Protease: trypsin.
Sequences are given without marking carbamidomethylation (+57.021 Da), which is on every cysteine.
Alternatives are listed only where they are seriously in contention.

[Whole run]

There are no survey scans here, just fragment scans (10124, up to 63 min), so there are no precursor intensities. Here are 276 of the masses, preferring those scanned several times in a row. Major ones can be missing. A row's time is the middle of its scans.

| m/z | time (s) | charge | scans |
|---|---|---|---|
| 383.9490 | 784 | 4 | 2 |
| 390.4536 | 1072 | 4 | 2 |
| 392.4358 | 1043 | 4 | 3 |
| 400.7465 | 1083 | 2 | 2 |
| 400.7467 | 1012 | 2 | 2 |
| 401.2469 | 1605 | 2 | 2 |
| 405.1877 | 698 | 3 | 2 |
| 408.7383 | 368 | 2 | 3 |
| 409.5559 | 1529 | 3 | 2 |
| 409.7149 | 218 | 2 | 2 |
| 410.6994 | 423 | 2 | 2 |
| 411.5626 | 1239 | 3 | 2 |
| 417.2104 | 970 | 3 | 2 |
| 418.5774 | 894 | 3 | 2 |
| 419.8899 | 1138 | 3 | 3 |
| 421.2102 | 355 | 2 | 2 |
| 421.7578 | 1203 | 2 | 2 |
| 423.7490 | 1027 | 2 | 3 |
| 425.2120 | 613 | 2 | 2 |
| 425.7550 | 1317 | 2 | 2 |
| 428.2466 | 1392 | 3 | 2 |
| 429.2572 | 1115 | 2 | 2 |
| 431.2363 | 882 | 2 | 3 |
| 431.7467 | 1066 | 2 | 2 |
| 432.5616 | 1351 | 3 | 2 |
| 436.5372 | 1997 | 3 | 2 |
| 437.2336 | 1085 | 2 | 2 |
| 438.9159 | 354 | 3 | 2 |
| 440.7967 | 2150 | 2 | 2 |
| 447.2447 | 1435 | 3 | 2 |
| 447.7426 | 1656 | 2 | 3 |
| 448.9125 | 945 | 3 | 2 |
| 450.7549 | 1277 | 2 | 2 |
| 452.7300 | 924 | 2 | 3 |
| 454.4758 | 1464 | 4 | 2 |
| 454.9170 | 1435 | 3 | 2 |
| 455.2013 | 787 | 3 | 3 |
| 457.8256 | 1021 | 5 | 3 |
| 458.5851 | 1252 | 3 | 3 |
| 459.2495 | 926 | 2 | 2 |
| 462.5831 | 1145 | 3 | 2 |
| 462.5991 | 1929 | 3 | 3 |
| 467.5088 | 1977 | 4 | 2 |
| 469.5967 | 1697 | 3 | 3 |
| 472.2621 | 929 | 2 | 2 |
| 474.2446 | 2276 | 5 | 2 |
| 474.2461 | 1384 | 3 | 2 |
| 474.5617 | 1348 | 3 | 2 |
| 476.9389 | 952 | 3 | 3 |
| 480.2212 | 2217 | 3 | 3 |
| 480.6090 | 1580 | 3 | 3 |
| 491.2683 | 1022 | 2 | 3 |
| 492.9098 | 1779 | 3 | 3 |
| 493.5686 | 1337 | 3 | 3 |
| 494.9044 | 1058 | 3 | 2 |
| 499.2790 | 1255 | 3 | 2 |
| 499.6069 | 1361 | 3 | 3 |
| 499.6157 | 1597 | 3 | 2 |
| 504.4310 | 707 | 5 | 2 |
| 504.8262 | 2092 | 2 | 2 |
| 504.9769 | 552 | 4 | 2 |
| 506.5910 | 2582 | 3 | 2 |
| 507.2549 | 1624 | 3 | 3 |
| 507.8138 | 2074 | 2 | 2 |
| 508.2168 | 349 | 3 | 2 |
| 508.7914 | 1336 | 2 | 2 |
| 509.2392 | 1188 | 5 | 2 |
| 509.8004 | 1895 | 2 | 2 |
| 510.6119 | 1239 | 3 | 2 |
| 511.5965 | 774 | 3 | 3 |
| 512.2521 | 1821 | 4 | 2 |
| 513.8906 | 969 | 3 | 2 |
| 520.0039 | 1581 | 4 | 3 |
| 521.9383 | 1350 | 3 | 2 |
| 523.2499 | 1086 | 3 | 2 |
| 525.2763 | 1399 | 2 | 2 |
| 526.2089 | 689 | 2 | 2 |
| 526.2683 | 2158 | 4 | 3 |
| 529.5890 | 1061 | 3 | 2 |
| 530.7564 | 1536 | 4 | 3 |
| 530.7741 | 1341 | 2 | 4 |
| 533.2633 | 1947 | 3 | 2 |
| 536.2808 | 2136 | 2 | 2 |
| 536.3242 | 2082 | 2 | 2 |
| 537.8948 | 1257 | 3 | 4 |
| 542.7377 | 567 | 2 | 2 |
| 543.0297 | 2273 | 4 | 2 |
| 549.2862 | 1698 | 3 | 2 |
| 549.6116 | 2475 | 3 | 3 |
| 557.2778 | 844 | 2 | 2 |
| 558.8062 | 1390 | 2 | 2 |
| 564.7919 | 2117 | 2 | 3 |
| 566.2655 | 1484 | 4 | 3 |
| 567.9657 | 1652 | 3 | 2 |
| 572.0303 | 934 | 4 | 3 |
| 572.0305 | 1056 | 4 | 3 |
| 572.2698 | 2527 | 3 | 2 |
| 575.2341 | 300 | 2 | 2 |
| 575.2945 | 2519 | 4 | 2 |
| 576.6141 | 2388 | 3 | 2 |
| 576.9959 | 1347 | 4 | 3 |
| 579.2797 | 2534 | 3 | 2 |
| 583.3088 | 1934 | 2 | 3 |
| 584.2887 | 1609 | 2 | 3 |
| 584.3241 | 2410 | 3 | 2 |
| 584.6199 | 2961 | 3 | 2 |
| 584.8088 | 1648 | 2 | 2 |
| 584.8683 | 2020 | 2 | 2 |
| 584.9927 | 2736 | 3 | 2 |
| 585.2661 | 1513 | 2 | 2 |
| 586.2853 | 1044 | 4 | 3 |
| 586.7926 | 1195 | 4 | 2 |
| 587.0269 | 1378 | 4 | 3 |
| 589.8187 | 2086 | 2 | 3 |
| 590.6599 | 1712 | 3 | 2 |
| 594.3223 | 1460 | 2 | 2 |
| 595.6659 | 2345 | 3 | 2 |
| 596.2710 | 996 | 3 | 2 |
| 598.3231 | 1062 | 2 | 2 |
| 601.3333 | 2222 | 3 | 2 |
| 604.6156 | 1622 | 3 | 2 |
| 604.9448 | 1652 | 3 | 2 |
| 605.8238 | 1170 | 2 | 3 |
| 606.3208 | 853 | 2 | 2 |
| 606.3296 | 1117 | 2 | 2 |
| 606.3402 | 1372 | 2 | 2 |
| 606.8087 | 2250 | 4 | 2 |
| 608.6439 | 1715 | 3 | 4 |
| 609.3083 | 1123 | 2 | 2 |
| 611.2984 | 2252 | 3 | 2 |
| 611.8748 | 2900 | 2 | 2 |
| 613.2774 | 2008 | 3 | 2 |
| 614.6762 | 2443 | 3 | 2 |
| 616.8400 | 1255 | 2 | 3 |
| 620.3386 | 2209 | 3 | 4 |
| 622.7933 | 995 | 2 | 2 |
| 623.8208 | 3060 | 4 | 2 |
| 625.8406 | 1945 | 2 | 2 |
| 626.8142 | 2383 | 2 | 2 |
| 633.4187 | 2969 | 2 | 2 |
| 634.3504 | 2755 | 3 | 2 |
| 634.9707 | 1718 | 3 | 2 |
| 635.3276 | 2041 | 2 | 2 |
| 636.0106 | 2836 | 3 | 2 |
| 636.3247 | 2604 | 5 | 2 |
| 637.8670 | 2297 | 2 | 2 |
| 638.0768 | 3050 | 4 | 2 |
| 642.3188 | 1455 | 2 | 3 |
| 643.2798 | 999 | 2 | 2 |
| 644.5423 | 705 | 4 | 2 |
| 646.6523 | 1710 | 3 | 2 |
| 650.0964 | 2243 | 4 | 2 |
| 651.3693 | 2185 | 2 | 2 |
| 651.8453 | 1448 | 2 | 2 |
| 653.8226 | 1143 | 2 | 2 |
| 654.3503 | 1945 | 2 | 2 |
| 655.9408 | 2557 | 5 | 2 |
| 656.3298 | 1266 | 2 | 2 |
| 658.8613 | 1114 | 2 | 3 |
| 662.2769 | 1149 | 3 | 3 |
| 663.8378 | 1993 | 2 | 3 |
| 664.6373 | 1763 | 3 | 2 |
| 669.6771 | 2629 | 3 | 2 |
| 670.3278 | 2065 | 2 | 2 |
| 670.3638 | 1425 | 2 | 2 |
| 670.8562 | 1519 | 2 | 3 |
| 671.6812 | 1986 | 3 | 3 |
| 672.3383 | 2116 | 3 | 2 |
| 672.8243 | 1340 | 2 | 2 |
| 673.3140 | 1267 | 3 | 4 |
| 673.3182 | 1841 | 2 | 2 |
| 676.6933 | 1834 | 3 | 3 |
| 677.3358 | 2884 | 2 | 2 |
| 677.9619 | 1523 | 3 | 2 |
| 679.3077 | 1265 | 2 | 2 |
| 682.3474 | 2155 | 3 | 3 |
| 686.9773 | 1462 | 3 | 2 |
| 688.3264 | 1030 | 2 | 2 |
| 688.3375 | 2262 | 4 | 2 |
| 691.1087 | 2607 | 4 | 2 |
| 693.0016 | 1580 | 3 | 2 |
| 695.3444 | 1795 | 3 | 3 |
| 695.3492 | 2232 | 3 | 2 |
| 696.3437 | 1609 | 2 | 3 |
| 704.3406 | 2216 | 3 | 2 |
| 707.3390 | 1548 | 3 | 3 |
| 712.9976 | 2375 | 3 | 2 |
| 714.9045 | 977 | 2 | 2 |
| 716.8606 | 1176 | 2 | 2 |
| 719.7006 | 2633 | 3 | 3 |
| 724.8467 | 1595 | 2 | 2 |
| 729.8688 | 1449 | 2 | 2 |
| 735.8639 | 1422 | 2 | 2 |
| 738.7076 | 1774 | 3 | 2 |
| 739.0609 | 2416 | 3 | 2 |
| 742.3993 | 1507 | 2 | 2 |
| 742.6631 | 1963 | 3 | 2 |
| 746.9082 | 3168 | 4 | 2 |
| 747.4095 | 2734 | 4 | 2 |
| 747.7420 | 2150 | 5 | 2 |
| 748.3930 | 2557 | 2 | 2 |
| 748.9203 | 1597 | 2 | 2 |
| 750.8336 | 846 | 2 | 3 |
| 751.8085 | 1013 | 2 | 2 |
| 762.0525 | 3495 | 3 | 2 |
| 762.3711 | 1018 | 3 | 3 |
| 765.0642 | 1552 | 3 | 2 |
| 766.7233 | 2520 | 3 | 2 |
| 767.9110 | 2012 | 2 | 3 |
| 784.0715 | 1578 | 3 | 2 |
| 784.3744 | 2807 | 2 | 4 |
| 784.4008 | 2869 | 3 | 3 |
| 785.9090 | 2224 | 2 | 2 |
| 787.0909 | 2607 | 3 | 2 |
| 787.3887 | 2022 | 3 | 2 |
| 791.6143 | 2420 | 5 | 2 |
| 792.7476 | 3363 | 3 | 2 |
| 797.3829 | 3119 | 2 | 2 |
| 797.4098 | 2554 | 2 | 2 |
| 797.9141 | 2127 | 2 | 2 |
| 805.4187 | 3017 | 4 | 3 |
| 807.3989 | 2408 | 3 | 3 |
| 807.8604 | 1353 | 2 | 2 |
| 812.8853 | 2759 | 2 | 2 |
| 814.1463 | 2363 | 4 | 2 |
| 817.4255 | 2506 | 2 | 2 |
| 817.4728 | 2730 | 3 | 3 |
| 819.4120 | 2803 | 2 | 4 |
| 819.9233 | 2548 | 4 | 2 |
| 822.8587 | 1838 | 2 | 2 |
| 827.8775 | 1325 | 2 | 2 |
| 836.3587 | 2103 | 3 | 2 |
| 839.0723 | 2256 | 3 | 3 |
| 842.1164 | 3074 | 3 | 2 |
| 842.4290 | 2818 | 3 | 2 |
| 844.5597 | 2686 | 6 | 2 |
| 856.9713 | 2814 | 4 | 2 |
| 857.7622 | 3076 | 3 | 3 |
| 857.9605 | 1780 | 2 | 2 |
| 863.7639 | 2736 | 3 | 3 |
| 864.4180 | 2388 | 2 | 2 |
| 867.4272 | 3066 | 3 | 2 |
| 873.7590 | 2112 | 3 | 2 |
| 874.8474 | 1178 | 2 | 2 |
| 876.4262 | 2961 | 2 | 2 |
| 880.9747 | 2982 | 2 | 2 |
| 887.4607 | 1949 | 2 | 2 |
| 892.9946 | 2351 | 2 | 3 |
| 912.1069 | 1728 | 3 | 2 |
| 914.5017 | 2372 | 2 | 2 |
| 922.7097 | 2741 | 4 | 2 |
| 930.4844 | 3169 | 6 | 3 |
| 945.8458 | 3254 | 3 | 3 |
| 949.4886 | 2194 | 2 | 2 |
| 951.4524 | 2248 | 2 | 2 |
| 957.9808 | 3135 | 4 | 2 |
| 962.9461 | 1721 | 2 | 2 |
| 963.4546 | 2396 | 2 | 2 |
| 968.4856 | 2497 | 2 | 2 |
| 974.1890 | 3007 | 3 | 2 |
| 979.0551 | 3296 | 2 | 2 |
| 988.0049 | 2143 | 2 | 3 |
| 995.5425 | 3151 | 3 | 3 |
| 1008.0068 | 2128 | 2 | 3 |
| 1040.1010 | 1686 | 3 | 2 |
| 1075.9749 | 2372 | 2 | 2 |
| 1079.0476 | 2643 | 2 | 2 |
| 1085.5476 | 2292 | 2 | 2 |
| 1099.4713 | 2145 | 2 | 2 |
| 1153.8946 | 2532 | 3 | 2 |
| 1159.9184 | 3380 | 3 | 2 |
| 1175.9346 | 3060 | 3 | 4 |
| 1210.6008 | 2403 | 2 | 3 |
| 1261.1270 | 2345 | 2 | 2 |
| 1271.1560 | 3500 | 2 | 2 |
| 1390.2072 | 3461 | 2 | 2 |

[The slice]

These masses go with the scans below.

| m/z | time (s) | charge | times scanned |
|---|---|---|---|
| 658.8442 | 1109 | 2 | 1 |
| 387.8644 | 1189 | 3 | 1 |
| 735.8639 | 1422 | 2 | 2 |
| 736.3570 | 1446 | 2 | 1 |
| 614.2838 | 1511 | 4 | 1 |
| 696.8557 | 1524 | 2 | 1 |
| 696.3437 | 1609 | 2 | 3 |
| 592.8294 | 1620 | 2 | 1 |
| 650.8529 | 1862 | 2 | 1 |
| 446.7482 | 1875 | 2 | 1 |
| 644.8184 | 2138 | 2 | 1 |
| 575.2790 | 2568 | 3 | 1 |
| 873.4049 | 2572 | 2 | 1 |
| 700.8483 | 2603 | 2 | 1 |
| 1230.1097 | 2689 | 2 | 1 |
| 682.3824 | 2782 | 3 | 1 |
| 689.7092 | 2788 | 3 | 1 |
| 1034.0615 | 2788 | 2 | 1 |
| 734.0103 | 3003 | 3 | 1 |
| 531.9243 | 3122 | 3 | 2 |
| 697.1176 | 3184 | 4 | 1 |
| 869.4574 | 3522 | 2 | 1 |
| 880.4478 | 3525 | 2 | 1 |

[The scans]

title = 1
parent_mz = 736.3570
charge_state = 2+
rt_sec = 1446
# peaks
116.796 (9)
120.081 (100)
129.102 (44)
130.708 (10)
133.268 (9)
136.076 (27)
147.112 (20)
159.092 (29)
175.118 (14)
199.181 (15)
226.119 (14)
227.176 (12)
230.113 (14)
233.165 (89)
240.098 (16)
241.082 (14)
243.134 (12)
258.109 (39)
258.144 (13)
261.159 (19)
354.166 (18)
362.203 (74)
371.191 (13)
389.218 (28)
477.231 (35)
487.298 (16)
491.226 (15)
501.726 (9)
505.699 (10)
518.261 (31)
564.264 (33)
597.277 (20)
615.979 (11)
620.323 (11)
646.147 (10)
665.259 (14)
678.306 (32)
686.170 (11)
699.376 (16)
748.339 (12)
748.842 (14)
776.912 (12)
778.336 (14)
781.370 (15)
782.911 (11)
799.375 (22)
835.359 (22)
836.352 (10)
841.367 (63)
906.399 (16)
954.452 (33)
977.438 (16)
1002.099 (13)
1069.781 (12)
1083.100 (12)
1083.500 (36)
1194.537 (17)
Putative peptide: FLQEIYNSN[Deamidated]SQK (secure)
Peak labels: 147.112 (y(1)) | 362.203 (y(3)) | 477.231 (y(4)) | 564.264 (y(5)) | 678.306 (y(6)) | 841.367 (y(7)) | 954.452 (y(8)) | 1083.500 (y(9)) | 261.159 (b(2)) | 389.218 (b(3)) | 518.261 (b(4)) | 129.102 (y(1)-H2O) | 258.144 (y(2)-NH3) | 1194.537 (y(10)-NH3) | 597.277 (y(10)-H2O 2+) | 233.165 (a(2)) | 230.113 (int. QE-CO) | 240.098 (int. QE-H2O) | 243.134 (int. EI) | 258.109 (int. QE) | 371.191 (int. LQE) | 120.081 (immonium F) | 136.076 (immonium Y)

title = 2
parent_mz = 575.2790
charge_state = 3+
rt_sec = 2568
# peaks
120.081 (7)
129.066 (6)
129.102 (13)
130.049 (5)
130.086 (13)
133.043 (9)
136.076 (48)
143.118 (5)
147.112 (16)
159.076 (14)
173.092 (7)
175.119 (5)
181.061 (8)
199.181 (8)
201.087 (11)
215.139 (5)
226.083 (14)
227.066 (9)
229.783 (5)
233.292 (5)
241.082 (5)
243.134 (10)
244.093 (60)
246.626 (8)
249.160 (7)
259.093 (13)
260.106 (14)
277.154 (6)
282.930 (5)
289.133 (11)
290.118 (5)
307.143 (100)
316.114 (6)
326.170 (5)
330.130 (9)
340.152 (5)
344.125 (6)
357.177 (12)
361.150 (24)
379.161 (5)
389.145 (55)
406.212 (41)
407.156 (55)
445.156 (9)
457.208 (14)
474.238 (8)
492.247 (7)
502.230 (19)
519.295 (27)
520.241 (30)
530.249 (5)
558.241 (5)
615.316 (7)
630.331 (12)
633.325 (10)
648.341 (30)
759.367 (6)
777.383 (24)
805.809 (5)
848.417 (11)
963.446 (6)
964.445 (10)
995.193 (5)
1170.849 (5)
Putative peptide: ENYLIQDAEEIVCK (secure)
Peak labels: 147.112 (y(1)) | 307.143 (y(2)) | 406.212 (y(3)) | 519.295 (y(4)) | 648.341 (y(5)) | 777.383 (y(6)) | 848.417 (y(7)) | 963.446 (y(8)) | 244.093 (b(2)) | 407.156 (b(3)) | 520.241 (b(4)) | 633.325 (b(5)) | 129.102 (y(1)-H2O) | 130.086 (y(1)-NH3) | 289.133 (y(2)-H2O) | 290.118 (y(2)-NH3) | 630.331 (y(5)-H2O) | 759.367 (y(6)-H2O) | 226.083 (b(2)-H2O) | 227.066 (b(2)-NH3) | 389.145 (b(3)-H2O) | 502.230 (b(4)-H2O) | 615.316 (b(5)-H2O) | 379.161 (a(3)) | 492.247 (a(4)) | 173.092 (int. AE-CO) | 201.087 (int. AE) | 215.139 (int. EI-CO) | 241.082 (int. EE-H2O) | 243.134 (int. EI) | 249.160 (int. YL-CO) | 259.093 (int. EE) | 260.106 (int. VC) | 277.154 (int. YL) | 316.114 (int. DAE) | 330.130 (int. AEE) | 357.177 (int. IQD) | 445.156 (int. DAEE) | 133.043 (immonium C(cam)) | 136.076 (immonium Y)

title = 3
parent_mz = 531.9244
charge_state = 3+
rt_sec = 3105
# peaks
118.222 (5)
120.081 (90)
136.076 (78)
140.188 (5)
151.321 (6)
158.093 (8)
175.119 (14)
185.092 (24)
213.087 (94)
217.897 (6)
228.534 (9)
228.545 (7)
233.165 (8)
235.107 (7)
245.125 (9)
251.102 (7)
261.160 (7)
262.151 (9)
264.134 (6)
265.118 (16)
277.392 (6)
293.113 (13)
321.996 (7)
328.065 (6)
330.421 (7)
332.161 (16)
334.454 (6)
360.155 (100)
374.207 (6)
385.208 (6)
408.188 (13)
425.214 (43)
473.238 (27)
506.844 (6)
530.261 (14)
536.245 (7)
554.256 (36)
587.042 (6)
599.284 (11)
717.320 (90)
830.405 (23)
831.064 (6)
Putative peptide: [Delta:H(2)C(2)]-DAFLGSFLYEYSR (probable)
Peak labels: 175.119 (y(1)) | 262.151 (y(2)) | 425.214 (y(3)) | 554.256 (y(4)) | 717.320 (y(5)) | 830.405 (y(6)) | 213.087 (b(2)) | 360.155 (b(3)) | 473.238 (b(4)) | 530.261 (b(5)) | 158.093 (y(1)-NH3) | 245.125 (y(2)-NH3) | 408.188 (y(3)-NH3) | 536.245 (y(4)-H2O) | 599.284 (b(6)-H2O) | 185.092 (a(2)) | 332.161 (a(3)) | 233.165 (int. FL-CO) | 235.107 (int. SF) | 251.102 (int. YS) | 261.160 (int. FL) | 265.118 (int. YE-CO) | 293.113 (int. YE) | 120.081 (immonium F) | 136.076 (immonium Y)

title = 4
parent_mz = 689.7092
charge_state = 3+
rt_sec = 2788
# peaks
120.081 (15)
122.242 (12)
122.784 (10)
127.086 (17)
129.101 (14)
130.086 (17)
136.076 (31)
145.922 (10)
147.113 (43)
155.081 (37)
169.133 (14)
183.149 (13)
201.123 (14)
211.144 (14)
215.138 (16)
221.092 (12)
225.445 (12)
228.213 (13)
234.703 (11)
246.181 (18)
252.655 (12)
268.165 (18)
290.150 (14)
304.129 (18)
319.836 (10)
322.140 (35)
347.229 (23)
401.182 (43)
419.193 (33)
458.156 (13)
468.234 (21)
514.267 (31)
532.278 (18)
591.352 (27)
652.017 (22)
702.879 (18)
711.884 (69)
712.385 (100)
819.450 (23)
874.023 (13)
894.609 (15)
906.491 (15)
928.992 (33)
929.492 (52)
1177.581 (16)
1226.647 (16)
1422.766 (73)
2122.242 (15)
Putative peptide: IPGYTIPVANIEVSPFTVK with a sodium ion in place of a proton (+21.982 Da); the site is not settled (probable)
Peak labels: 147.113 (y(1)) | 246.181 (y(2)) | 347.229 (y(3)) | 591.352 (y(5)) | 1226.647 (y(11)) | 1422.766 (y(13)) | 711.884 (y(13) 2+) | 928.992 (y(17) 2+) | 652.017 (y(18) 3+) | 211.144 (b(2)) | 268.165 (b(3)) | 532.278 (b(5)) | 129.101 (y(1)-H2O) | 130.086 (y(1)-NH3) | 702.879 (y(13)-H2O 2+) | 514.267 (b(5)-H2O) | 183.149 (a(2)) | 127.086 (int. PG-CO) | 155.081 (int. PG) | 201.123 (int. TV) | 215.138 (int. TI) | 221.092 (int. GY) | 304.129 (int. GYT-H2O) | 322.140 (int. GYT) | 419.193 (int. PGYT) | 120.081 (immonium F) | 136.076 (immonium Y) | 712.385 (y(13) 2+ isotope) | 929.492 (y(17) 2+ isotope)

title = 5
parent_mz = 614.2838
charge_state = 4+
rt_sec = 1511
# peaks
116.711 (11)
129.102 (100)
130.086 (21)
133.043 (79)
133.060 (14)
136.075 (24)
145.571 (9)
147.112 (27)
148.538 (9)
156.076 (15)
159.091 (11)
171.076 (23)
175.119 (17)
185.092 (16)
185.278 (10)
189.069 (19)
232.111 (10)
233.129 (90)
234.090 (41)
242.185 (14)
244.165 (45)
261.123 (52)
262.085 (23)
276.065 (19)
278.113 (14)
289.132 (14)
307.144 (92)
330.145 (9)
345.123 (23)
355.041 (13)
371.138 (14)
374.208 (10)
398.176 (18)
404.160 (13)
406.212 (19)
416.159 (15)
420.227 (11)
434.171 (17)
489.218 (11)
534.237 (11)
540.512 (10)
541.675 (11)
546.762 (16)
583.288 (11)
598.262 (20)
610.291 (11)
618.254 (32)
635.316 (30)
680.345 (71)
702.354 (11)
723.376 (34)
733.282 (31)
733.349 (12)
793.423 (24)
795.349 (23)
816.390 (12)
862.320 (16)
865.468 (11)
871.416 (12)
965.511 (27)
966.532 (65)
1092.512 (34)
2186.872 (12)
Putative peptide: DCKDVDECVLKPSICGTAVCK (secure)
Peak labels: 147.112 (y(1)) | 307.144 (y(2)) | 406.212 (y(3)) | 635.316 (y(6)) | 795.349 (y(7)) | 398.176 (y(7) 2+) | 1092.512 (y(10)) | 546.762 (y(10) 2+) | 276.065 (b(2)) | 404.160 (b(3)) | 618.254 (b(5)) | 733.282 (b(6)) | 862.320 (b(7)) | 129.102 (y(1)-H2O) | 130.086 (y(1)-NH3) | 289.132 (y(2)-H2O) | 133.043 (immonium C(cam))

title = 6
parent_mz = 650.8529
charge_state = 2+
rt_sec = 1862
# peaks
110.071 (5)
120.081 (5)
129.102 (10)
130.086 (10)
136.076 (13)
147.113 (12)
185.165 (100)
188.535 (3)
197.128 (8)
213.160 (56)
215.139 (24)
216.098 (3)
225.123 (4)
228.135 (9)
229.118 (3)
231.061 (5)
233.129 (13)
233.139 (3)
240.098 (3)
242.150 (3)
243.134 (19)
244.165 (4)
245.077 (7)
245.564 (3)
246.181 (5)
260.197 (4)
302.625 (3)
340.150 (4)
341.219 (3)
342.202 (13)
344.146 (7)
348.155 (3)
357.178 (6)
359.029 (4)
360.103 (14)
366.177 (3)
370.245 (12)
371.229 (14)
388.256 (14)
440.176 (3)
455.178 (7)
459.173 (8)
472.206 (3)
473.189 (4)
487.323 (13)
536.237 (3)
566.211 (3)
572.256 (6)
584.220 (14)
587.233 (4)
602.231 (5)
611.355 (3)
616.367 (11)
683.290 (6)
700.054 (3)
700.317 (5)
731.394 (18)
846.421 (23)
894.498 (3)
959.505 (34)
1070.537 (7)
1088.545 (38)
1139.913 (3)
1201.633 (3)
Putative peptide: VLELDDEVQIK (secure)
Peak labels: 147.113 (y(1)) | 260.197 (y(2)) | 388.256 (y(3)) | 487.323 (y(4)) | 616.367 (y(5)) | 731.394 (y(6)) | 846.421 (y(7)) | 959.505 (y(8)) | 1088.545 (y(9)) | 1201.633 (y(10)) | 213.160 (b(2)) | 342.202 (b(3)) | 129.102 (y(1)-H2O) | 130.086 (y(1)-NH3) | 370.245 (y(3)-H2O) | 371.229 (y(3)-NH3) | 1070.537 (y(9)-H2O) | 185.165 (a(2)) | 215.139 (int. LE-CO) | 225.123 (int. LE-H2O) | 228.135 (int. VQ) | 229.118 (int. LD) | 231.061 (int. DD) | 242.150 (int. QI) | 243.134 (int. LE) | 245.077 (int. DE) | 341.219 (int. VQI) | 344.146 (int. LDD) | 357.178 (int. EVQ) | 360.103 (int. DDE) | 459.173 (int. DDEV) | 472.206 (int. DEVQ) | 473.189 (int. ELDD)

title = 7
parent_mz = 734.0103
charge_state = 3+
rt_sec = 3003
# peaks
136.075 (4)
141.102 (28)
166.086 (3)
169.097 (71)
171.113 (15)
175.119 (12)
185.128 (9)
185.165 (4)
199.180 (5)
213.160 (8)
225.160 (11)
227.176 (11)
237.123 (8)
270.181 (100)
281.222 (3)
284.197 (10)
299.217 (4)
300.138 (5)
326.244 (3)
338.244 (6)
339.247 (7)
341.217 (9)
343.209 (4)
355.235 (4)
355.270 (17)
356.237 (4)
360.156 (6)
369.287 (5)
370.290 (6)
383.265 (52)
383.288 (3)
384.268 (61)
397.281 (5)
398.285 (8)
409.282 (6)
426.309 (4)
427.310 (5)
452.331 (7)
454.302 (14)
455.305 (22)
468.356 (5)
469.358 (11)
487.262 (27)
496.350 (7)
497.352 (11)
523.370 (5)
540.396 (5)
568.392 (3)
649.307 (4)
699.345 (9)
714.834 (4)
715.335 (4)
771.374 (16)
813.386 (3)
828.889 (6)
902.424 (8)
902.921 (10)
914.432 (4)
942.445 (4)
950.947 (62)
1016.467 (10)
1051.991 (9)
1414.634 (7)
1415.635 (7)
Putative peptide: unknown

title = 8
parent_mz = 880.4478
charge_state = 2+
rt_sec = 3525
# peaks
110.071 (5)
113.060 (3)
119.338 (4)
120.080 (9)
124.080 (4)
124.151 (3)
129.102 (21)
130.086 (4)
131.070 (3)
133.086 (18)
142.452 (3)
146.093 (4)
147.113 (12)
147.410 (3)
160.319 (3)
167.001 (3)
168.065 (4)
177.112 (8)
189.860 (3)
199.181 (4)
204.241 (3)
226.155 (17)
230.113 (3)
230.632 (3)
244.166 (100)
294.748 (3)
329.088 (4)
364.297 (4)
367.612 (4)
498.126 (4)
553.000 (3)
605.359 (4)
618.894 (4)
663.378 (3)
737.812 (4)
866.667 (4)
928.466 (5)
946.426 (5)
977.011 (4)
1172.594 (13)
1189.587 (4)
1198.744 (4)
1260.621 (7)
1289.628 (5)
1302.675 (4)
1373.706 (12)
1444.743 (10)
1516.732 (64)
Putative peptide: AGTDLLNFLSSFIDPK with a sodium ion in place of a proton (+21.982 Da); the site is not settled (uncertain)
Peak labels: 147.113 (y(1)) | 244.166 (y(2)) | 1189.587 (y(10)) | 1302.675 (y(11)) | 230.113 (b(3)) | 1516.732 (b(14)) | 129.102 (y(1)-H2O) | 130.086 (y(1)-NH3) | 226.155 (y(2)-H2O) | 120.080 (immonium F)

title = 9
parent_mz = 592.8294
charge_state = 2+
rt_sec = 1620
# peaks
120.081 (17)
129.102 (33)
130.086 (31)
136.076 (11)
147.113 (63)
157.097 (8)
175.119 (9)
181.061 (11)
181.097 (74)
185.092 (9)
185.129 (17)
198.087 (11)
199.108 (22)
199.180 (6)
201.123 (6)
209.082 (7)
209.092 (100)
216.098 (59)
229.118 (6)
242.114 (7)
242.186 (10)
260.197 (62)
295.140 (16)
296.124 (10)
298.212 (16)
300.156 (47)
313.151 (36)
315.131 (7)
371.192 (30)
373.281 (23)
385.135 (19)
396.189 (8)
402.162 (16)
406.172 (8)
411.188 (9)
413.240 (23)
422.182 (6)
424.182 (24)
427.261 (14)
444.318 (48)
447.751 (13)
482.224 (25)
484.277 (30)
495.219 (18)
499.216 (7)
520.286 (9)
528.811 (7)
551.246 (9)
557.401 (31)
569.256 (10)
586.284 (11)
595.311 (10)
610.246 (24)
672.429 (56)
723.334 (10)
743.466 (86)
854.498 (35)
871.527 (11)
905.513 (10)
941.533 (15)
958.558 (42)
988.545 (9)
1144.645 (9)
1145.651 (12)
Putative peptide: EPSQADIALLK (secure)
Peak labels: 147.113 (y(1)) | 260.197 (y(2)) | 373.281 (y(3)) | 444.318 (y(4)) | 557.401 (y(5)) | 672.429 (y(6)) | 743.466 (y(7)) | 871.527 (y(8)) | 958.558 (y(9)) | 129.102 (y(1)-H2O) | 130.086 (y(1)-NH3) | 242.186 (y(2)-H2O) | 854.498 (y(8)-NH3) | 427.261 (y(8)-H2O 2+) | 941.533 (y(9)-NH3) | 209.092 (b(2)-H2O) | 296.124 (b(3)-H2O) | 424.182 (b(4)-H2O) | 495.219 (b(5)-H2O) | 610.246 (b(6)-H2O) | 723.334 (b(7)-H2O) | 199.108 (a(2)) | 157.097 (int. PS-CO) | 185.092 (int. PS) | 185.129 (int. IA) | 198.087 (int. SQ-H2O) | 201.123 (int. DI-CO) | 216.098 (int. SQ) | 229.118 (int. DI) | 295.140 (int. PSQ-H2O) | 298.212 (int. IAL) | 300.156 (int. ADI) | 313.151 (int. PSQ) | 315.131 (int. QAD) | 371.192 (int. ADIA) | 402.162 (int. SQAD) | 413.240 (int. DIAL) | 499.216 (int. PSQAD)

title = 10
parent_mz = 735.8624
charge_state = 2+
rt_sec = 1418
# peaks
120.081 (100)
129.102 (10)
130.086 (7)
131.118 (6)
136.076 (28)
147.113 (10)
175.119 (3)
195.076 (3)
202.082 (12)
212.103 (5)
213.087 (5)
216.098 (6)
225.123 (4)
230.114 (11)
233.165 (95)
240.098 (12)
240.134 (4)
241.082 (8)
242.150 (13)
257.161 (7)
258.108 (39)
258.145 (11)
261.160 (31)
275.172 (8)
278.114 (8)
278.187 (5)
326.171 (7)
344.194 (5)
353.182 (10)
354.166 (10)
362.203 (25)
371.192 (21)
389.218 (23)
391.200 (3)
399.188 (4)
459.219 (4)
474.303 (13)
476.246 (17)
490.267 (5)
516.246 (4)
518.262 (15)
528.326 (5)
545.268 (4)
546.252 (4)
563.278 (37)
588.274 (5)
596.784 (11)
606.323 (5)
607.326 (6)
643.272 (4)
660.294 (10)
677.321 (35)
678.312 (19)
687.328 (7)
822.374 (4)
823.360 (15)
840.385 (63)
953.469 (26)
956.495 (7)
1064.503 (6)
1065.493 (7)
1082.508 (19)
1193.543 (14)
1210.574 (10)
Against scan 1, the neutral mass is about 0.99 Da lighter. The peaks in common include that scan's b(2), b(3), b(4), y(1) and y(3). Shifted by that mass: scan 1's y(4) to 476.246, y(5) to 563.278, y(6) to 677.321, y(7) to 840.385, y(8) to 953.469.
Putative peptide: FLQEIYNSNSQK (secure)
Peak labels: 147.113 (y(1)) | 275.172 (y(2)) | 362.203 (y(3)) | 476.246 (y(4)) | 563.278 (y(5)) | 677.321 (y(6)) | 840.385 (y(7)) | 953.469 (y(8)) | 1082.508 (y(9)) | 1210.574 (y(10)) | 261.160 (b(2)) | 389.218 (b(3)) | 518.262 (b(4)) | 129.102 (y(1)-H2O) | 130.086 (y(1)-NH3) | 257.161 (y(2)-H2O) | 258.145 (y(2)-NH3) | 344.194 (y(3)-H2O) | 459.219 (y(4)-NH3) | 545.268 (y(5)-H2O) | 546.252 (y(5)-NH3) | 660.294 (y(6)-NH3) | 822.374 (y(7)-H2O) | 823.360 (y(7)-NH3) | 1064.503 (y(9)-H2O) | 1065.493 (y(9)-NH3) | 1193.543 (y(10)-NH3) | 596.784 (y(10)-H2O 2+) | 233.165 (a(2)) | 490.267 (a(4)) | 202.082 (int. NS) | 216.098 (int. SQ) | 230.114 (int. QE-CO) | 240.098 (int. QE-H2O) | 242.150 (int. LQ) | 258.108 (int. QE) | 278.114 (int. YN) | 353.182 (int. LQE-H2O) | 371.192 (int. LQE) | 391.200 (int. IYN) | 120.081 (immonium F) | 136.076 (immonium Y)

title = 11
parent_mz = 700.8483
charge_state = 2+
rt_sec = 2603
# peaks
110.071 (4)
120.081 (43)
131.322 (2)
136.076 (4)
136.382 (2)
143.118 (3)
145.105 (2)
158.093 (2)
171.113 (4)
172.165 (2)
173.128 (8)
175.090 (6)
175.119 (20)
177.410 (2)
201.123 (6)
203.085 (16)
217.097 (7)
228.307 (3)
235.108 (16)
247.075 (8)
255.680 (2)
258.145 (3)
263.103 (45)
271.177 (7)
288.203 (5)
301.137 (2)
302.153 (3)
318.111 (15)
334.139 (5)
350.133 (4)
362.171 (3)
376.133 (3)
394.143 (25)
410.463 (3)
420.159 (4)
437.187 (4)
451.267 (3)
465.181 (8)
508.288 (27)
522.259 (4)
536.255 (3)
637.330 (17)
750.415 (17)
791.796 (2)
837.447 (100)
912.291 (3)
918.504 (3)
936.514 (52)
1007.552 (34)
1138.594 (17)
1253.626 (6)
Putative peptide: FDMAVSLEGYLR (secure)
Peak labels: 175.119 (y(1)) | 288.203 (y(2)) | 451.267 (y(3)) | 508.288 (y(4)) | 637.330 (y(5)) | 750.415 (y(6)) | 837.447 (y(7)) | 936.514 (y(8)) | 1007.552 (y(9)) | 1138.594 (y(10)) | 1253.626 (y(11)) | 263.103 (b(2)) | 394.143 (b(3)) | 465.181 (b(4)) | 158.093 (y(1)-NH3) | 271.177 (y(2)-NH3) | 918.504 (y(8)-H2O) | 376.133 (b(3)-H2O) | 235.108 (a(2)) | 437.187 (a(4)) | 143.118 (int. AV-CO) | 171.113 (int. AV) | 173.128 (int. SL-CO) | 175.090 (int. MA-CO) | 201.123 (int. SL) | 203.085 (int. MA) | 247.075 (int. DM) | 258.145 (int. AVS) | 302.153 (int. MAV) | 318.111 (int. DMA) | 350.133 (int. EGY) | 120.081 (immonium F) | 136.076 (immonium Y)

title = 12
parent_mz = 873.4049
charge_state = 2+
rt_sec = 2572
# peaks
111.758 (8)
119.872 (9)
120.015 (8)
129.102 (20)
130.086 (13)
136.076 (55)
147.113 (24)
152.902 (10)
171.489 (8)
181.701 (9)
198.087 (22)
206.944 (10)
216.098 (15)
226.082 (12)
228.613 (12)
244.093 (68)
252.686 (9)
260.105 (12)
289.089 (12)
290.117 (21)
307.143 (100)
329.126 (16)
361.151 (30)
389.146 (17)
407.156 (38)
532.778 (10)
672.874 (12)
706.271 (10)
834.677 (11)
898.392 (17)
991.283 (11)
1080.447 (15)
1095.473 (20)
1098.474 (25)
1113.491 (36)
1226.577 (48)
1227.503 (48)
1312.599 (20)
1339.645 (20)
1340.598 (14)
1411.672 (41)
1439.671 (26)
Against scan 2, this peptide measures about 21.98 Da heavier. Recurring here: scan 2's b(2), b(3), y(1) and y(2).
Putative peptide: ENYLIQDAEEIVCK + a sodium ion in place of a proton (+21.982 Da) (site open) (probable)
Peak labels: 147.113 (y(1)) | 307.143 (y(2)) | 1113.491 (y(9)) | 1226.577 (y(10)) | 1339.645 (y(11)) | 244.093 (b(2)) | 407.156 (b(3)) | 898.392 (b(7)) | 1098.474 (b(9)) | 1227.503 (b(10)) | 1340.598 (b(11)) | 1439.671 (b(12)) | 129.102 (y(1)-H2O) | 130.086 (y(1)-NH3) | 290.117 (y(2)-NH3) | 1095.473 (y(9)-H2O) | 226.082 (b(2)-H2O) | 389.146 (b(3)-H2O) | 216.098 (a(2)) | 1312.599 (a(11)) | 1411.672 (a(12)) | 260.105 (int. VC) | 136.076 (immonium Y)

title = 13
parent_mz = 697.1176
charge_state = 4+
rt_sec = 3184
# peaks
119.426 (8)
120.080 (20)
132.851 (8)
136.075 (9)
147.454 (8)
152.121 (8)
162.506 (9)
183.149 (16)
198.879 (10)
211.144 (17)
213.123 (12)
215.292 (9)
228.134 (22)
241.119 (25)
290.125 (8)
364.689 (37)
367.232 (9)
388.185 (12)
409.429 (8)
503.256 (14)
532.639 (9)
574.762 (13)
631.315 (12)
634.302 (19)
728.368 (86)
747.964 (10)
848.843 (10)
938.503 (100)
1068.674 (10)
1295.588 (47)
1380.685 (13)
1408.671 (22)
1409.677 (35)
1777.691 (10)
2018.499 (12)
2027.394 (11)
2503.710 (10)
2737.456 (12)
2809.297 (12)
Putative peptide: [Delta:H(2)C(2)]-VDFSLSSDRDFILLNVPIPQEQAR (outside chance)
Peak labels: 503.256 (y(4)) | 631.315 (y(5)) | 728.368 (y(6)) | 364.689 (y(6) 2+) | 938.503 (y(8)) | 241.119 (b(2)) | 388.185 (b(3)) | 574.762 (b(10) 2+) | 1295.588 (b(11)) | 1408.671 (b(12)) | 213.123 (a(2)) | 1380.685 (a(12)) | 183.149 (int. PI-CO) | 211.144 (int. PI) | 228.134 (int. LN) | 120.080 (immonium F) | 1409.677 (b(12) isotope)

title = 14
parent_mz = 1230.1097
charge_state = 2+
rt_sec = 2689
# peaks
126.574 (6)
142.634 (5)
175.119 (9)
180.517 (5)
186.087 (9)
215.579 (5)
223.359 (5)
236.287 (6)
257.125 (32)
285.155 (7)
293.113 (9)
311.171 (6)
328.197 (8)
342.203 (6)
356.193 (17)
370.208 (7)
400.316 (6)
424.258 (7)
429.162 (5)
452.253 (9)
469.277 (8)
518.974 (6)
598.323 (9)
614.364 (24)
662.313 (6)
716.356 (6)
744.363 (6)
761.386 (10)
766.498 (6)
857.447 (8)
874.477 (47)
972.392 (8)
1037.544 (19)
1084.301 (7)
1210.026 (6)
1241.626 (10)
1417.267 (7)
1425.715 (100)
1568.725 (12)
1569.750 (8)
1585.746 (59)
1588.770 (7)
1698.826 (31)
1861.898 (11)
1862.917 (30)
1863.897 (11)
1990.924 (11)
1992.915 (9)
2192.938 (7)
Putative peptide: AGQVLEYLCPSGFYPYPTQIR (secure)
Peak labels: 175.119 (y(1)) | 614.364 (y(5)) | 1037.544 (y(8)) | 1241.626 (y(10)) | 1425.715 (y(12)) | 1698.826 (y(14)) | 1861.898 (y(15)) | 1990.924 (y(16)) | 257.125 (b(3)) | 356.193 (b(4)) | 469.277 (b(5)) | 598.323 (b(6)) | 761.386 (b(7)) | 874.477 (b(8)) | 1585.746 (b(14)) | 452.253 (b(5)-NH3) | 744.363 (b(7)-NH3) | 857.447 (b(8)-NH3) | 1568.725 (b(14)-NH3) | 328.197 (a(4)) | 186.087 (int. GQ) | 285.155 (int. GQV) | 293.113 (int. EY) | 342.203 (int. VLE)

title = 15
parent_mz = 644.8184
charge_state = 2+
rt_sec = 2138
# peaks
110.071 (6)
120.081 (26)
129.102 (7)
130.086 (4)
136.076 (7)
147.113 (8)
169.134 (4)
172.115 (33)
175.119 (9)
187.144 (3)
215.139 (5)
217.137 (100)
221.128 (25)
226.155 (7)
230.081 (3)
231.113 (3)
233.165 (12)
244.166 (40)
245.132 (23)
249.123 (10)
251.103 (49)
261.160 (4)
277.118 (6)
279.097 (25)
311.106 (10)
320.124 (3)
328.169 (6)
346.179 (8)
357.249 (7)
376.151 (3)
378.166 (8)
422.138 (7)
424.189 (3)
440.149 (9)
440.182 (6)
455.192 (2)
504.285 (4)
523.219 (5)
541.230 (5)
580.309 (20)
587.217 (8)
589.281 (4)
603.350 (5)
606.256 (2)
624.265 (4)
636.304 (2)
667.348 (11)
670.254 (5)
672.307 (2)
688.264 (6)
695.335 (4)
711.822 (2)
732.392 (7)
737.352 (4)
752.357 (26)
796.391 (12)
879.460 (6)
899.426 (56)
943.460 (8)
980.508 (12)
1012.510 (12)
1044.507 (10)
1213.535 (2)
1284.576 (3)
Putative peptide: MLTFEYM[Oxidation]IPK (secure)
Peak labels: 147.113 (y(1)) | 244.166 (y(2)) | 357.249 (y(3)) | 504.285 (y(4)) | 667.348 (y(5)) | 796.391 (y(6)) | 943.460 (y(7)) | 1044.507 (y(8)) | 245.132 (b(2)) | 346.179 (b(3)) | 129.102 (y(1)-H2O) | 130.086 (y(1)-NH3) | 226.155 (y(2)-H2O) | 603.350 (y(5)-CH4SO) | 732.392 (y(6)-CH4SO) | 879.460 (y(7)-CH4SO) | 980.508 (y(8)-CH4SO) | 328.169 (b(3)-H2O) | 217.137 (a(2)) | 636.304 (precursor-NH3 2+) | 378.166 (int. TFE) | 422.138 (int. EYM[Oxidation]-H2O) | 424.189 (int. YM[Oxidation]I) | 440.149 (int. EYM[Oxidation]) | 440.182 (int. FEY) | 541.230 (int. TFEY) | 587.217 (int. FEYM[Oxidation]) | 120.081 (immonium F) | 136.076 (immonium Y)
Apparently also in the isolation window: DYIFGDYIER [z=2] - 175.119 (y(1)) | 279.097 (b(2)) | 580.309 (y(4)) | 695.335 (y(5)) | 752.357 (y(6)) | 899.426 (y(7)) | 1012.510 (y(8))

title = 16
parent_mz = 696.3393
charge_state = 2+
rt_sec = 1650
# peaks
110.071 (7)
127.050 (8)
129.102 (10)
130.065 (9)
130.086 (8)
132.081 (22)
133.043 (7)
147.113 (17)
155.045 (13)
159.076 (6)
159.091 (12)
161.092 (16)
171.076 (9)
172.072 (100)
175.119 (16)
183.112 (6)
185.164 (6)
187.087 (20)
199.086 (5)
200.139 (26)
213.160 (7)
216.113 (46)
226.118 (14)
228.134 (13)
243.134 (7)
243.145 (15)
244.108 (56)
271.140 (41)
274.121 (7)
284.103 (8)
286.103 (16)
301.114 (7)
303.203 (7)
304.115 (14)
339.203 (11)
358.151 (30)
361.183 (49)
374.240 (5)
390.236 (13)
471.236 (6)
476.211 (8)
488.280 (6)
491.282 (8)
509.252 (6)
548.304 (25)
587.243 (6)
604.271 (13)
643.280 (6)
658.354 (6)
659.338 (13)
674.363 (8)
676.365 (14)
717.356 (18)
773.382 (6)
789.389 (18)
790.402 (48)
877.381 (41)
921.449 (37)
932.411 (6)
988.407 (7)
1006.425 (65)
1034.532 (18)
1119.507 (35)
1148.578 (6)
Putative peptide: GWNLMNQGTSGVK (secure)
Peak labels: 147.113 (y(1)) | 303.203 (y(3)) | 390.236 (y(4)) | 491.282 (y(5)) | 548.304 (y(6)) | 676.365 (y(7)) | 790.402 (y(8)) | 921.449 (y(9)) | 1034.532 (y(10)) | 1148.578 (y(11)) | 244.108 (b(2)) | 358.151 (b(3)) | 471.236 (b(4)) | 129.102 (y(1)-H2O) | 130.086 (y(1)-NH3) | 658.354 (y(7)-H2O) | 659.338 (y(7)-NH3) | 773.382 (y(8)-NH3) | 509.252 (y(10)-NH3 2+) | 216.113 (a(2)) | 159.091 (immonium W)
Apparently also in the isolation window: GNVLECLQDGER [z=2] - 172.072 (b(2)) | 175.119 (y(1)) | 271.140 (b(3)) | 361.183 (y(3)) | 476.211 (y(4)) | 604.271 (y(5)) | 717.356 (y(6)) | 877.381 (y(7)) | 1006.425 (y(8)) | 1119.507 (y(9))

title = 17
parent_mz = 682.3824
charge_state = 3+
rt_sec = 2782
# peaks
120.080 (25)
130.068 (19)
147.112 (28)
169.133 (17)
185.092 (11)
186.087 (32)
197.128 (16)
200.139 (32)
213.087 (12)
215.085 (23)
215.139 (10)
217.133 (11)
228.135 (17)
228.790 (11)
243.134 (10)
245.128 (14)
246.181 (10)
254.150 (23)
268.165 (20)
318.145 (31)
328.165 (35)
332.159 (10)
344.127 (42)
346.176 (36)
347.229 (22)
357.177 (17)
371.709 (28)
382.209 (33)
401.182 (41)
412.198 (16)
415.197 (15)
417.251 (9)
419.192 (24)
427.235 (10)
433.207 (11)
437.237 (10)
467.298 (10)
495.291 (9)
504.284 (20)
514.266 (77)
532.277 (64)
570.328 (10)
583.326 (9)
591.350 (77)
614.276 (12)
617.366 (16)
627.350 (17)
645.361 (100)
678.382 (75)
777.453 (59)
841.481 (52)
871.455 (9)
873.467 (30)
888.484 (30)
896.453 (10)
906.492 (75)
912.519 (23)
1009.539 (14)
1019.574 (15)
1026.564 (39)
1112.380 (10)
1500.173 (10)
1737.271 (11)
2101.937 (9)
Relative to scan 4, this peptide measures about 21.98 Da lighter. Shared peaks include scan 4's b(3), b(5), y(1), y(2), y(3) and y(5).
Putative peptide: IPGYTIPVANIEVSPFTVK (secure)
Peak labels: 147.112 (y(1)) | 246.181 (y(2)) | 347.229 (y(3)) | 591.350 (y(5)) | 678.382 (y(6)) | 777.453 (y(7)) | 906.492 (y(8)) | 1019.574 (y(9)) | 268.165 (b(3)) | 532.277 (b(5)) | 645.361 (b(6)) | 841.481 (b(8)) | 912.519 (b(9)) | 1026.564 (b(10)) | 888.484 (y(8)-H2O) | 514.266 (b(5)-H2O) | 627.350 (b(6)-H2O) | 1009.539 (b(10)-NH3) | 504.284 (a(5)) | 617.366 (a(6)) | 169.133 (int. PV-CO) | 185.092 (int. SP) | 186.087 (int. AN) | 197.128 (int. PV) | 200.139 (int. NI-CO) | 215.139 (int. TI) | 217.133 (int. PF-CO) | 228.135 (int. NI) | 243.134 (int. IE) | 245.128 (int. PF) | 318.145 (int. PGY) | 328.165 (int. PFT-H2O) | 332.159 (int. SPF) | 346.176 (int. PFT) | 357.177 (int. NIE) | 382.209 (int. PVAN) | 419.192 (int. PGYT) | 433.207 (int. SPFT) | 495.291 (int. PVANI) | 120.080 (immonium F)

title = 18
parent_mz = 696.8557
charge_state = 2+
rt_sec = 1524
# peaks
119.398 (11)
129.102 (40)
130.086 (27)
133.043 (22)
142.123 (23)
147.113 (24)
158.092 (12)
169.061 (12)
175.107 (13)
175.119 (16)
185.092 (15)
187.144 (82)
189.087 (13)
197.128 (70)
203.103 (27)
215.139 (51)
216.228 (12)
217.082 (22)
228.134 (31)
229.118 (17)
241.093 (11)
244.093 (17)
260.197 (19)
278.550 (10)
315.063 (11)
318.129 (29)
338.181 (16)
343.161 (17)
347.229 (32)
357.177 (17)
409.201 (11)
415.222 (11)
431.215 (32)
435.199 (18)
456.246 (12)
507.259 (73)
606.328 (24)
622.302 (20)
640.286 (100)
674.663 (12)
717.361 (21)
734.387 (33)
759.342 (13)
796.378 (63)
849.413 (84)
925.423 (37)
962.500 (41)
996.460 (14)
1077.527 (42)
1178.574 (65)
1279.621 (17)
Putative peptide: ITTDIDQVCSIK (secure)
Peak labels: 147.113 (y(1)) | 260.197 (y(2)) | 347.229 (y(3)) | 507.259 (y(4)) | 606.328 (y(5)) | 734.387 (y(6)) | 849.413 (y(7)) | 962.500 (y(8)) | 1077.527 (y(9)) | 1178.574 (y(10)) | 1279.621 (y(11)) | 215.139 (b(2)) | 431.215 (b(4)) | 129.102 (y(1)-H2O) | 130.086 (y(1)-NH3) | 717.361 (y(6)-NH3) | 197.128 (b(2)-H2O) | 187.144 (a(2)) | 175.107 (int. TT-CO) | 185.092 (int. TT-H2O) | 189.087 (int. TD-CO) | 203.103 (int. TT) | 217.082 (int. TD) | 228.134 (int. QV) | 229.118 (int. DI) | 244.093 (int. DQ) | 318.129 (int. TTD) | 343.161 (int. DQV) | 357.177 (int. IDQ) | 456.246 (int. IDQV) | 133.043 (immonium C(cam))

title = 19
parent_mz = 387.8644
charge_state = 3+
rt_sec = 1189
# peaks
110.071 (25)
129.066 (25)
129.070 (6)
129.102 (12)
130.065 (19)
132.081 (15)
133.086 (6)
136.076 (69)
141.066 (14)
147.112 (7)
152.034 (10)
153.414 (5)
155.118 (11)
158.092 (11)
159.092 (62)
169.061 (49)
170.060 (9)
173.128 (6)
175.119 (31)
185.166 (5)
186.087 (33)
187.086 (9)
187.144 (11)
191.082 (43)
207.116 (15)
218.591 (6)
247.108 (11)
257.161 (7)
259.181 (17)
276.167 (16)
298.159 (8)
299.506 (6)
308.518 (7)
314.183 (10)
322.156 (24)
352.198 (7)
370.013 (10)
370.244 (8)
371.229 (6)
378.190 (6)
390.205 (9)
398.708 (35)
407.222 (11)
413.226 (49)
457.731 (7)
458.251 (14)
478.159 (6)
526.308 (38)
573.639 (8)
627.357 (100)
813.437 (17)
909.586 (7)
Putative peptide: GQYWTLHTR (secure)
Peak labels: 175.119 (y(1)) | 276.167 (y(2)) | 413.226 (y(3)) | 207.116 (y(3) 2+) | 526.308 (y(4)) | 627.357 (y(5)) | 314.183 (y(5) 2+) | 813.437 (y(6)) | 407.222 (y(6) 2+) | 186.087 (b(2)) | 398.708 (y(6)-NH3 2+) | 169.061 (b(2)-NH3) | 158.092 (a(2)) | 352.198 (int. TLH) | 110.071 (immonium H) | 136.076 (immonium Y) | 159.092 (immonium W)

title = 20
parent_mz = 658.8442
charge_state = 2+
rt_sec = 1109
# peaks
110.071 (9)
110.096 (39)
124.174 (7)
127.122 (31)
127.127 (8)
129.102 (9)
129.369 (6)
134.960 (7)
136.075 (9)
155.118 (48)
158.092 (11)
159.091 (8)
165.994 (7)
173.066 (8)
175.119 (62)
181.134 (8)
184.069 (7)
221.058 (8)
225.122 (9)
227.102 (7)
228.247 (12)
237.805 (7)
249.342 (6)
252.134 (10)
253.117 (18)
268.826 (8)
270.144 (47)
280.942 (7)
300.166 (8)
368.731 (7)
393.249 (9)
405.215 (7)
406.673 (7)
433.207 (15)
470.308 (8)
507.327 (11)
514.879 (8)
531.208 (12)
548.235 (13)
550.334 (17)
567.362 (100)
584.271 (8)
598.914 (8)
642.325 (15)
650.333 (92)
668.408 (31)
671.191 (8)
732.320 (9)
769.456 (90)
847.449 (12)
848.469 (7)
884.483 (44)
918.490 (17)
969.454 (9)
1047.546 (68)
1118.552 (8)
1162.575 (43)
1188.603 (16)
Putative peptide: [Delta:H(2)C(2)]-KDYDTTPPVVR (probable)
Peak labels: 175.119 (y(1)) | 470.308 (y(4)) | 567.362 (y(5)) | 668.408 (y(6)) | 769.456 (y(7)) | 884.483 (y(8)) | 1047.546 (y(9)) | 1162.575 (y(10)) | 155.118 (b(1)) | 270.144 (b(2)) | 433.207 (b(3)) | 548.235 (b(4)) | 158.092 (y(1)-NH3) | 550.334 (y(5)-NH3) | 252.134 (b(2)-H2O) | 253.117 (b(2)-NH3) | 531.208 (b(4)-NH3) | 732.320 (b(6)-H2O) | 127.122 (a(1)) | 405.215 (a(3)) | 650.333 (precursor-NH3 2+) | 393.249 (int. PPVV) | 136.075 (immonium Y)

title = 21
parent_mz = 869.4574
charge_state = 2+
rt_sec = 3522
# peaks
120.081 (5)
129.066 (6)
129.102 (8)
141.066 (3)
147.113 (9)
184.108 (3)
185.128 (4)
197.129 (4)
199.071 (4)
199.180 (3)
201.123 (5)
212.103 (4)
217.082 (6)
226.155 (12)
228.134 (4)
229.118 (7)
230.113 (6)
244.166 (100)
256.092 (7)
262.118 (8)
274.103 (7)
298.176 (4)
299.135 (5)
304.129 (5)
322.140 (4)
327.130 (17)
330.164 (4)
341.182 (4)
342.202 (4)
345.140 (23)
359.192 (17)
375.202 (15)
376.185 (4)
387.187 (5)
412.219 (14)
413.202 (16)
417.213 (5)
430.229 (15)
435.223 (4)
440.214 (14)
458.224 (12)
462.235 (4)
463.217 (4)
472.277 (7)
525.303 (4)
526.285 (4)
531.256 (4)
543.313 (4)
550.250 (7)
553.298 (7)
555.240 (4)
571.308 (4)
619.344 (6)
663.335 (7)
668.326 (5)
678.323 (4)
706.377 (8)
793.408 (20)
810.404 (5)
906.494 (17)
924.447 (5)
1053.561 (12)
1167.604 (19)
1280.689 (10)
Putative peptide: AGTDLLNFLSSFIDPK (secure)
Peak labels: 147.113 (y(1)) | 244.166 (y(2)) | 359.192 (y(3)) | 472.277 (y(4)) | 619.344 (y(5)) | 706.377 (y(6)) | 793.408 (y(7)) | 906.494 (y(8)) | 1053.561 (y(9)) | 1167.604 (y(10)) | 1280.689 (y(11)) | 129.066 (b(2)) | 230.113 (b(3)) | 345.140 (b(4)) | 458.224 (b(5)) | 571.308 (b(6)) | 129.102 (y(1)-H2O) | 226.155 (y(2)-H2O) | 341.182 (y(3)-H2O) | 212.103 (b(3)-H2O) | 327.130 (b(4)-H2O) | 440.214 (b(5)-H2O) | 553.298 (b(6)-H2O) | 668.326 (b(7)-NH3) | 430.229 (a(5)) | 543.313 (a(6)) | 199.071 (int. TD-H2O) | 201.123 (int. LS) | 217.082 (int. TD) | 228.134 (int. LN) | 229.118 (int. DL) | 256.092 (int. GTD-H2O) | 262.118 (int. NF) | 274.103 (int. GTD) | 304.129 (int. SSF-H2O) | 322.140 (int. SSF) | 330.164 (int. TDL) | 342.202 (int. DLL) | 375.202 (int. LNF) | 376.185 (int. FID) | 387.187 (int. GTDL) | 435.223 (int. FLSS) | 462.235 (int. NFLS) | 463.217 (int. SFID) | 120.081 (immonium F)

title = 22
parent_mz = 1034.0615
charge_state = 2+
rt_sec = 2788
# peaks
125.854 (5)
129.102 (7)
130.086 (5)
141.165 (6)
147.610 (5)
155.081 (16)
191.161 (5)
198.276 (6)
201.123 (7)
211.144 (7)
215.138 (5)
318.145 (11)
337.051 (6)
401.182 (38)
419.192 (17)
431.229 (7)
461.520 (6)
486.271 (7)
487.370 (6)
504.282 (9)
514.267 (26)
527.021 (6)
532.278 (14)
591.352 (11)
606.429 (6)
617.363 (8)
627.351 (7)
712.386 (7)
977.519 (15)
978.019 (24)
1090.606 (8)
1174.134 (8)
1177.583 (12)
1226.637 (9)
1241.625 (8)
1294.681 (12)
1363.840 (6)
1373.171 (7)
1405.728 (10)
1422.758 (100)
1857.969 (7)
Putative peptide: IPGYTIPVANIEVSPFTVK and a sodium ion in place of a proton (+21.982 Da), position not fixed by the fragments (uncertain)
Peak labels: 591.352 (y(5)) | 1226.637 (y(11)) | 1422.758 (y(13)) | 977.519 (y(18) 2+) | 211.144 (b(2)) | 431.229 (b(4)) | 532.278 (b(5)) | 129.102 (y(1)-H2O) | 130.086 (y(1)-NH3) | 1405.728 (y(13)-NH3) | 514.267 (b(5)-H2O) | 627.351 (b(6)-H2O) | 504.282 (a(5)) | 155.081 (int. PG) | 201.123 (int. TV) | 215.138 (int. TI) | 318.145 (int. PGY) | 419.192 (int. PGYT) | 978.019 (y(18) 2+ isotope)

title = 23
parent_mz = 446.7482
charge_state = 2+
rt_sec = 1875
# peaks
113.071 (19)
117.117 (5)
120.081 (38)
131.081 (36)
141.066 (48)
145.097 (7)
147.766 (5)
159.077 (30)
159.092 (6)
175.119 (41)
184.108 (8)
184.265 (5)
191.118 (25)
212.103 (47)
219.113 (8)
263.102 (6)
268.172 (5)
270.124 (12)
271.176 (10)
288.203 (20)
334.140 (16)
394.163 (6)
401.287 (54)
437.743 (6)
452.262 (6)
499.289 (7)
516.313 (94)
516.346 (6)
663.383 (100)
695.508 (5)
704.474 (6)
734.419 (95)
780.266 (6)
Putative peptide: GTAFDILR (secure)
Peak labels: 175.119 (y(1)) | 288.203 (y(2)) | 401.287 (y(3)) | 516.313 (y(4)) | 663.383 (y(5)) | 734.419 (y(6)) | 159.077 (b(2)) | 271.176 (y(2)-NH3) | 499.289 (y(4)-NH3) | 141.066 (b(2)-H2O) | 212.103 (b(3)-H2O) | 131.081 (a(2)) | 437.743 (precursor-H2O 2+) | 191.118 (int. AF-CO) | 219.113 (int. AF) | 263.102 (int. FD) | 334.140 (int. AFD) | 120.081 (immonium F)

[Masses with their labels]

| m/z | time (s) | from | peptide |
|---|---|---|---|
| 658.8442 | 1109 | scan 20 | [Delta:H(2)C(2)]-KDYDTTPPVVR |
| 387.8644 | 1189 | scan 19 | GQYWTLHTR |
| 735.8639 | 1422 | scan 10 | FLQEIYNSNSQK |
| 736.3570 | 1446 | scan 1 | FLQEIYNSN[Deamidated]SQK |
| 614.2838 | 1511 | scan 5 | DCKDVDECVLKPSICGTAVCK |
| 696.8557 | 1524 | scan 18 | ITTDIDQVCSIK |
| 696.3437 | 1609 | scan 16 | GWNLMNQGTSGVK |
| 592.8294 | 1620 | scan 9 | EPSQADIALLK |
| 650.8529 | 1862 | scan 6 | VLELDDEVQIK |
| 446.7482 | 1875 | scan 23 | GTAFDILR |
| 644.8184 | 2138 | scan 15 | MLTFEYM[Oxidation]IPK |
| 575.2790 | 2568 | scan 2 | ENYLIQDAEEIVCK |
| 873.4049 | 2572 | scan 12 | ENYLIQDAEEIVCK + a sodium ion in place of a proton (+21.982 Da) (site open) |
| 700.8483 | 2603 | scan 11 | FDMAVSLEGYLR |
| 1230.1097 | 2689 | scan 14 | AGQVLEYLCPSGFYPYPTQIR |
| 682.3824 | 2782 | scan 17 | IPGYTIPVANIEVSPFTVK |
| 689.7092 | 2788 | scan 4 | IPGYTIPVANIEVSPFTVK, carrying a sodium ion in place of a proton (+21.982 Da) at an undetermined site |
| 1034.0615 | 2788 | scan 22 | IPGYTIPVANIEVSPFTVK with a sodium ion in place of a proton (+21.982 Da); the site is not settled (only a guess) |
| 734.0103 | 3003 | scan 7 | unknown |
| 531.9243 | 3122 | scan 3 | [Delta:H(2)C(2)]-DAFLGSFLYEYSR |
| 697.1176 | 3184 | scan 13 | [Delta:H(2)C(2)]-VDFSLSSDRDFILLNVPIPQEQAR (only a guess) |
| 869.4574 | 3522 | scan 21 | AGTDLLNFLSSFIDPK |
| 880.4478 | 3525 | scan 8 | AGTDLLNFLSSFIDPK, carrying a sodium ion in place of a proton (+21.982 Da) at an undetermined site (only a guess) |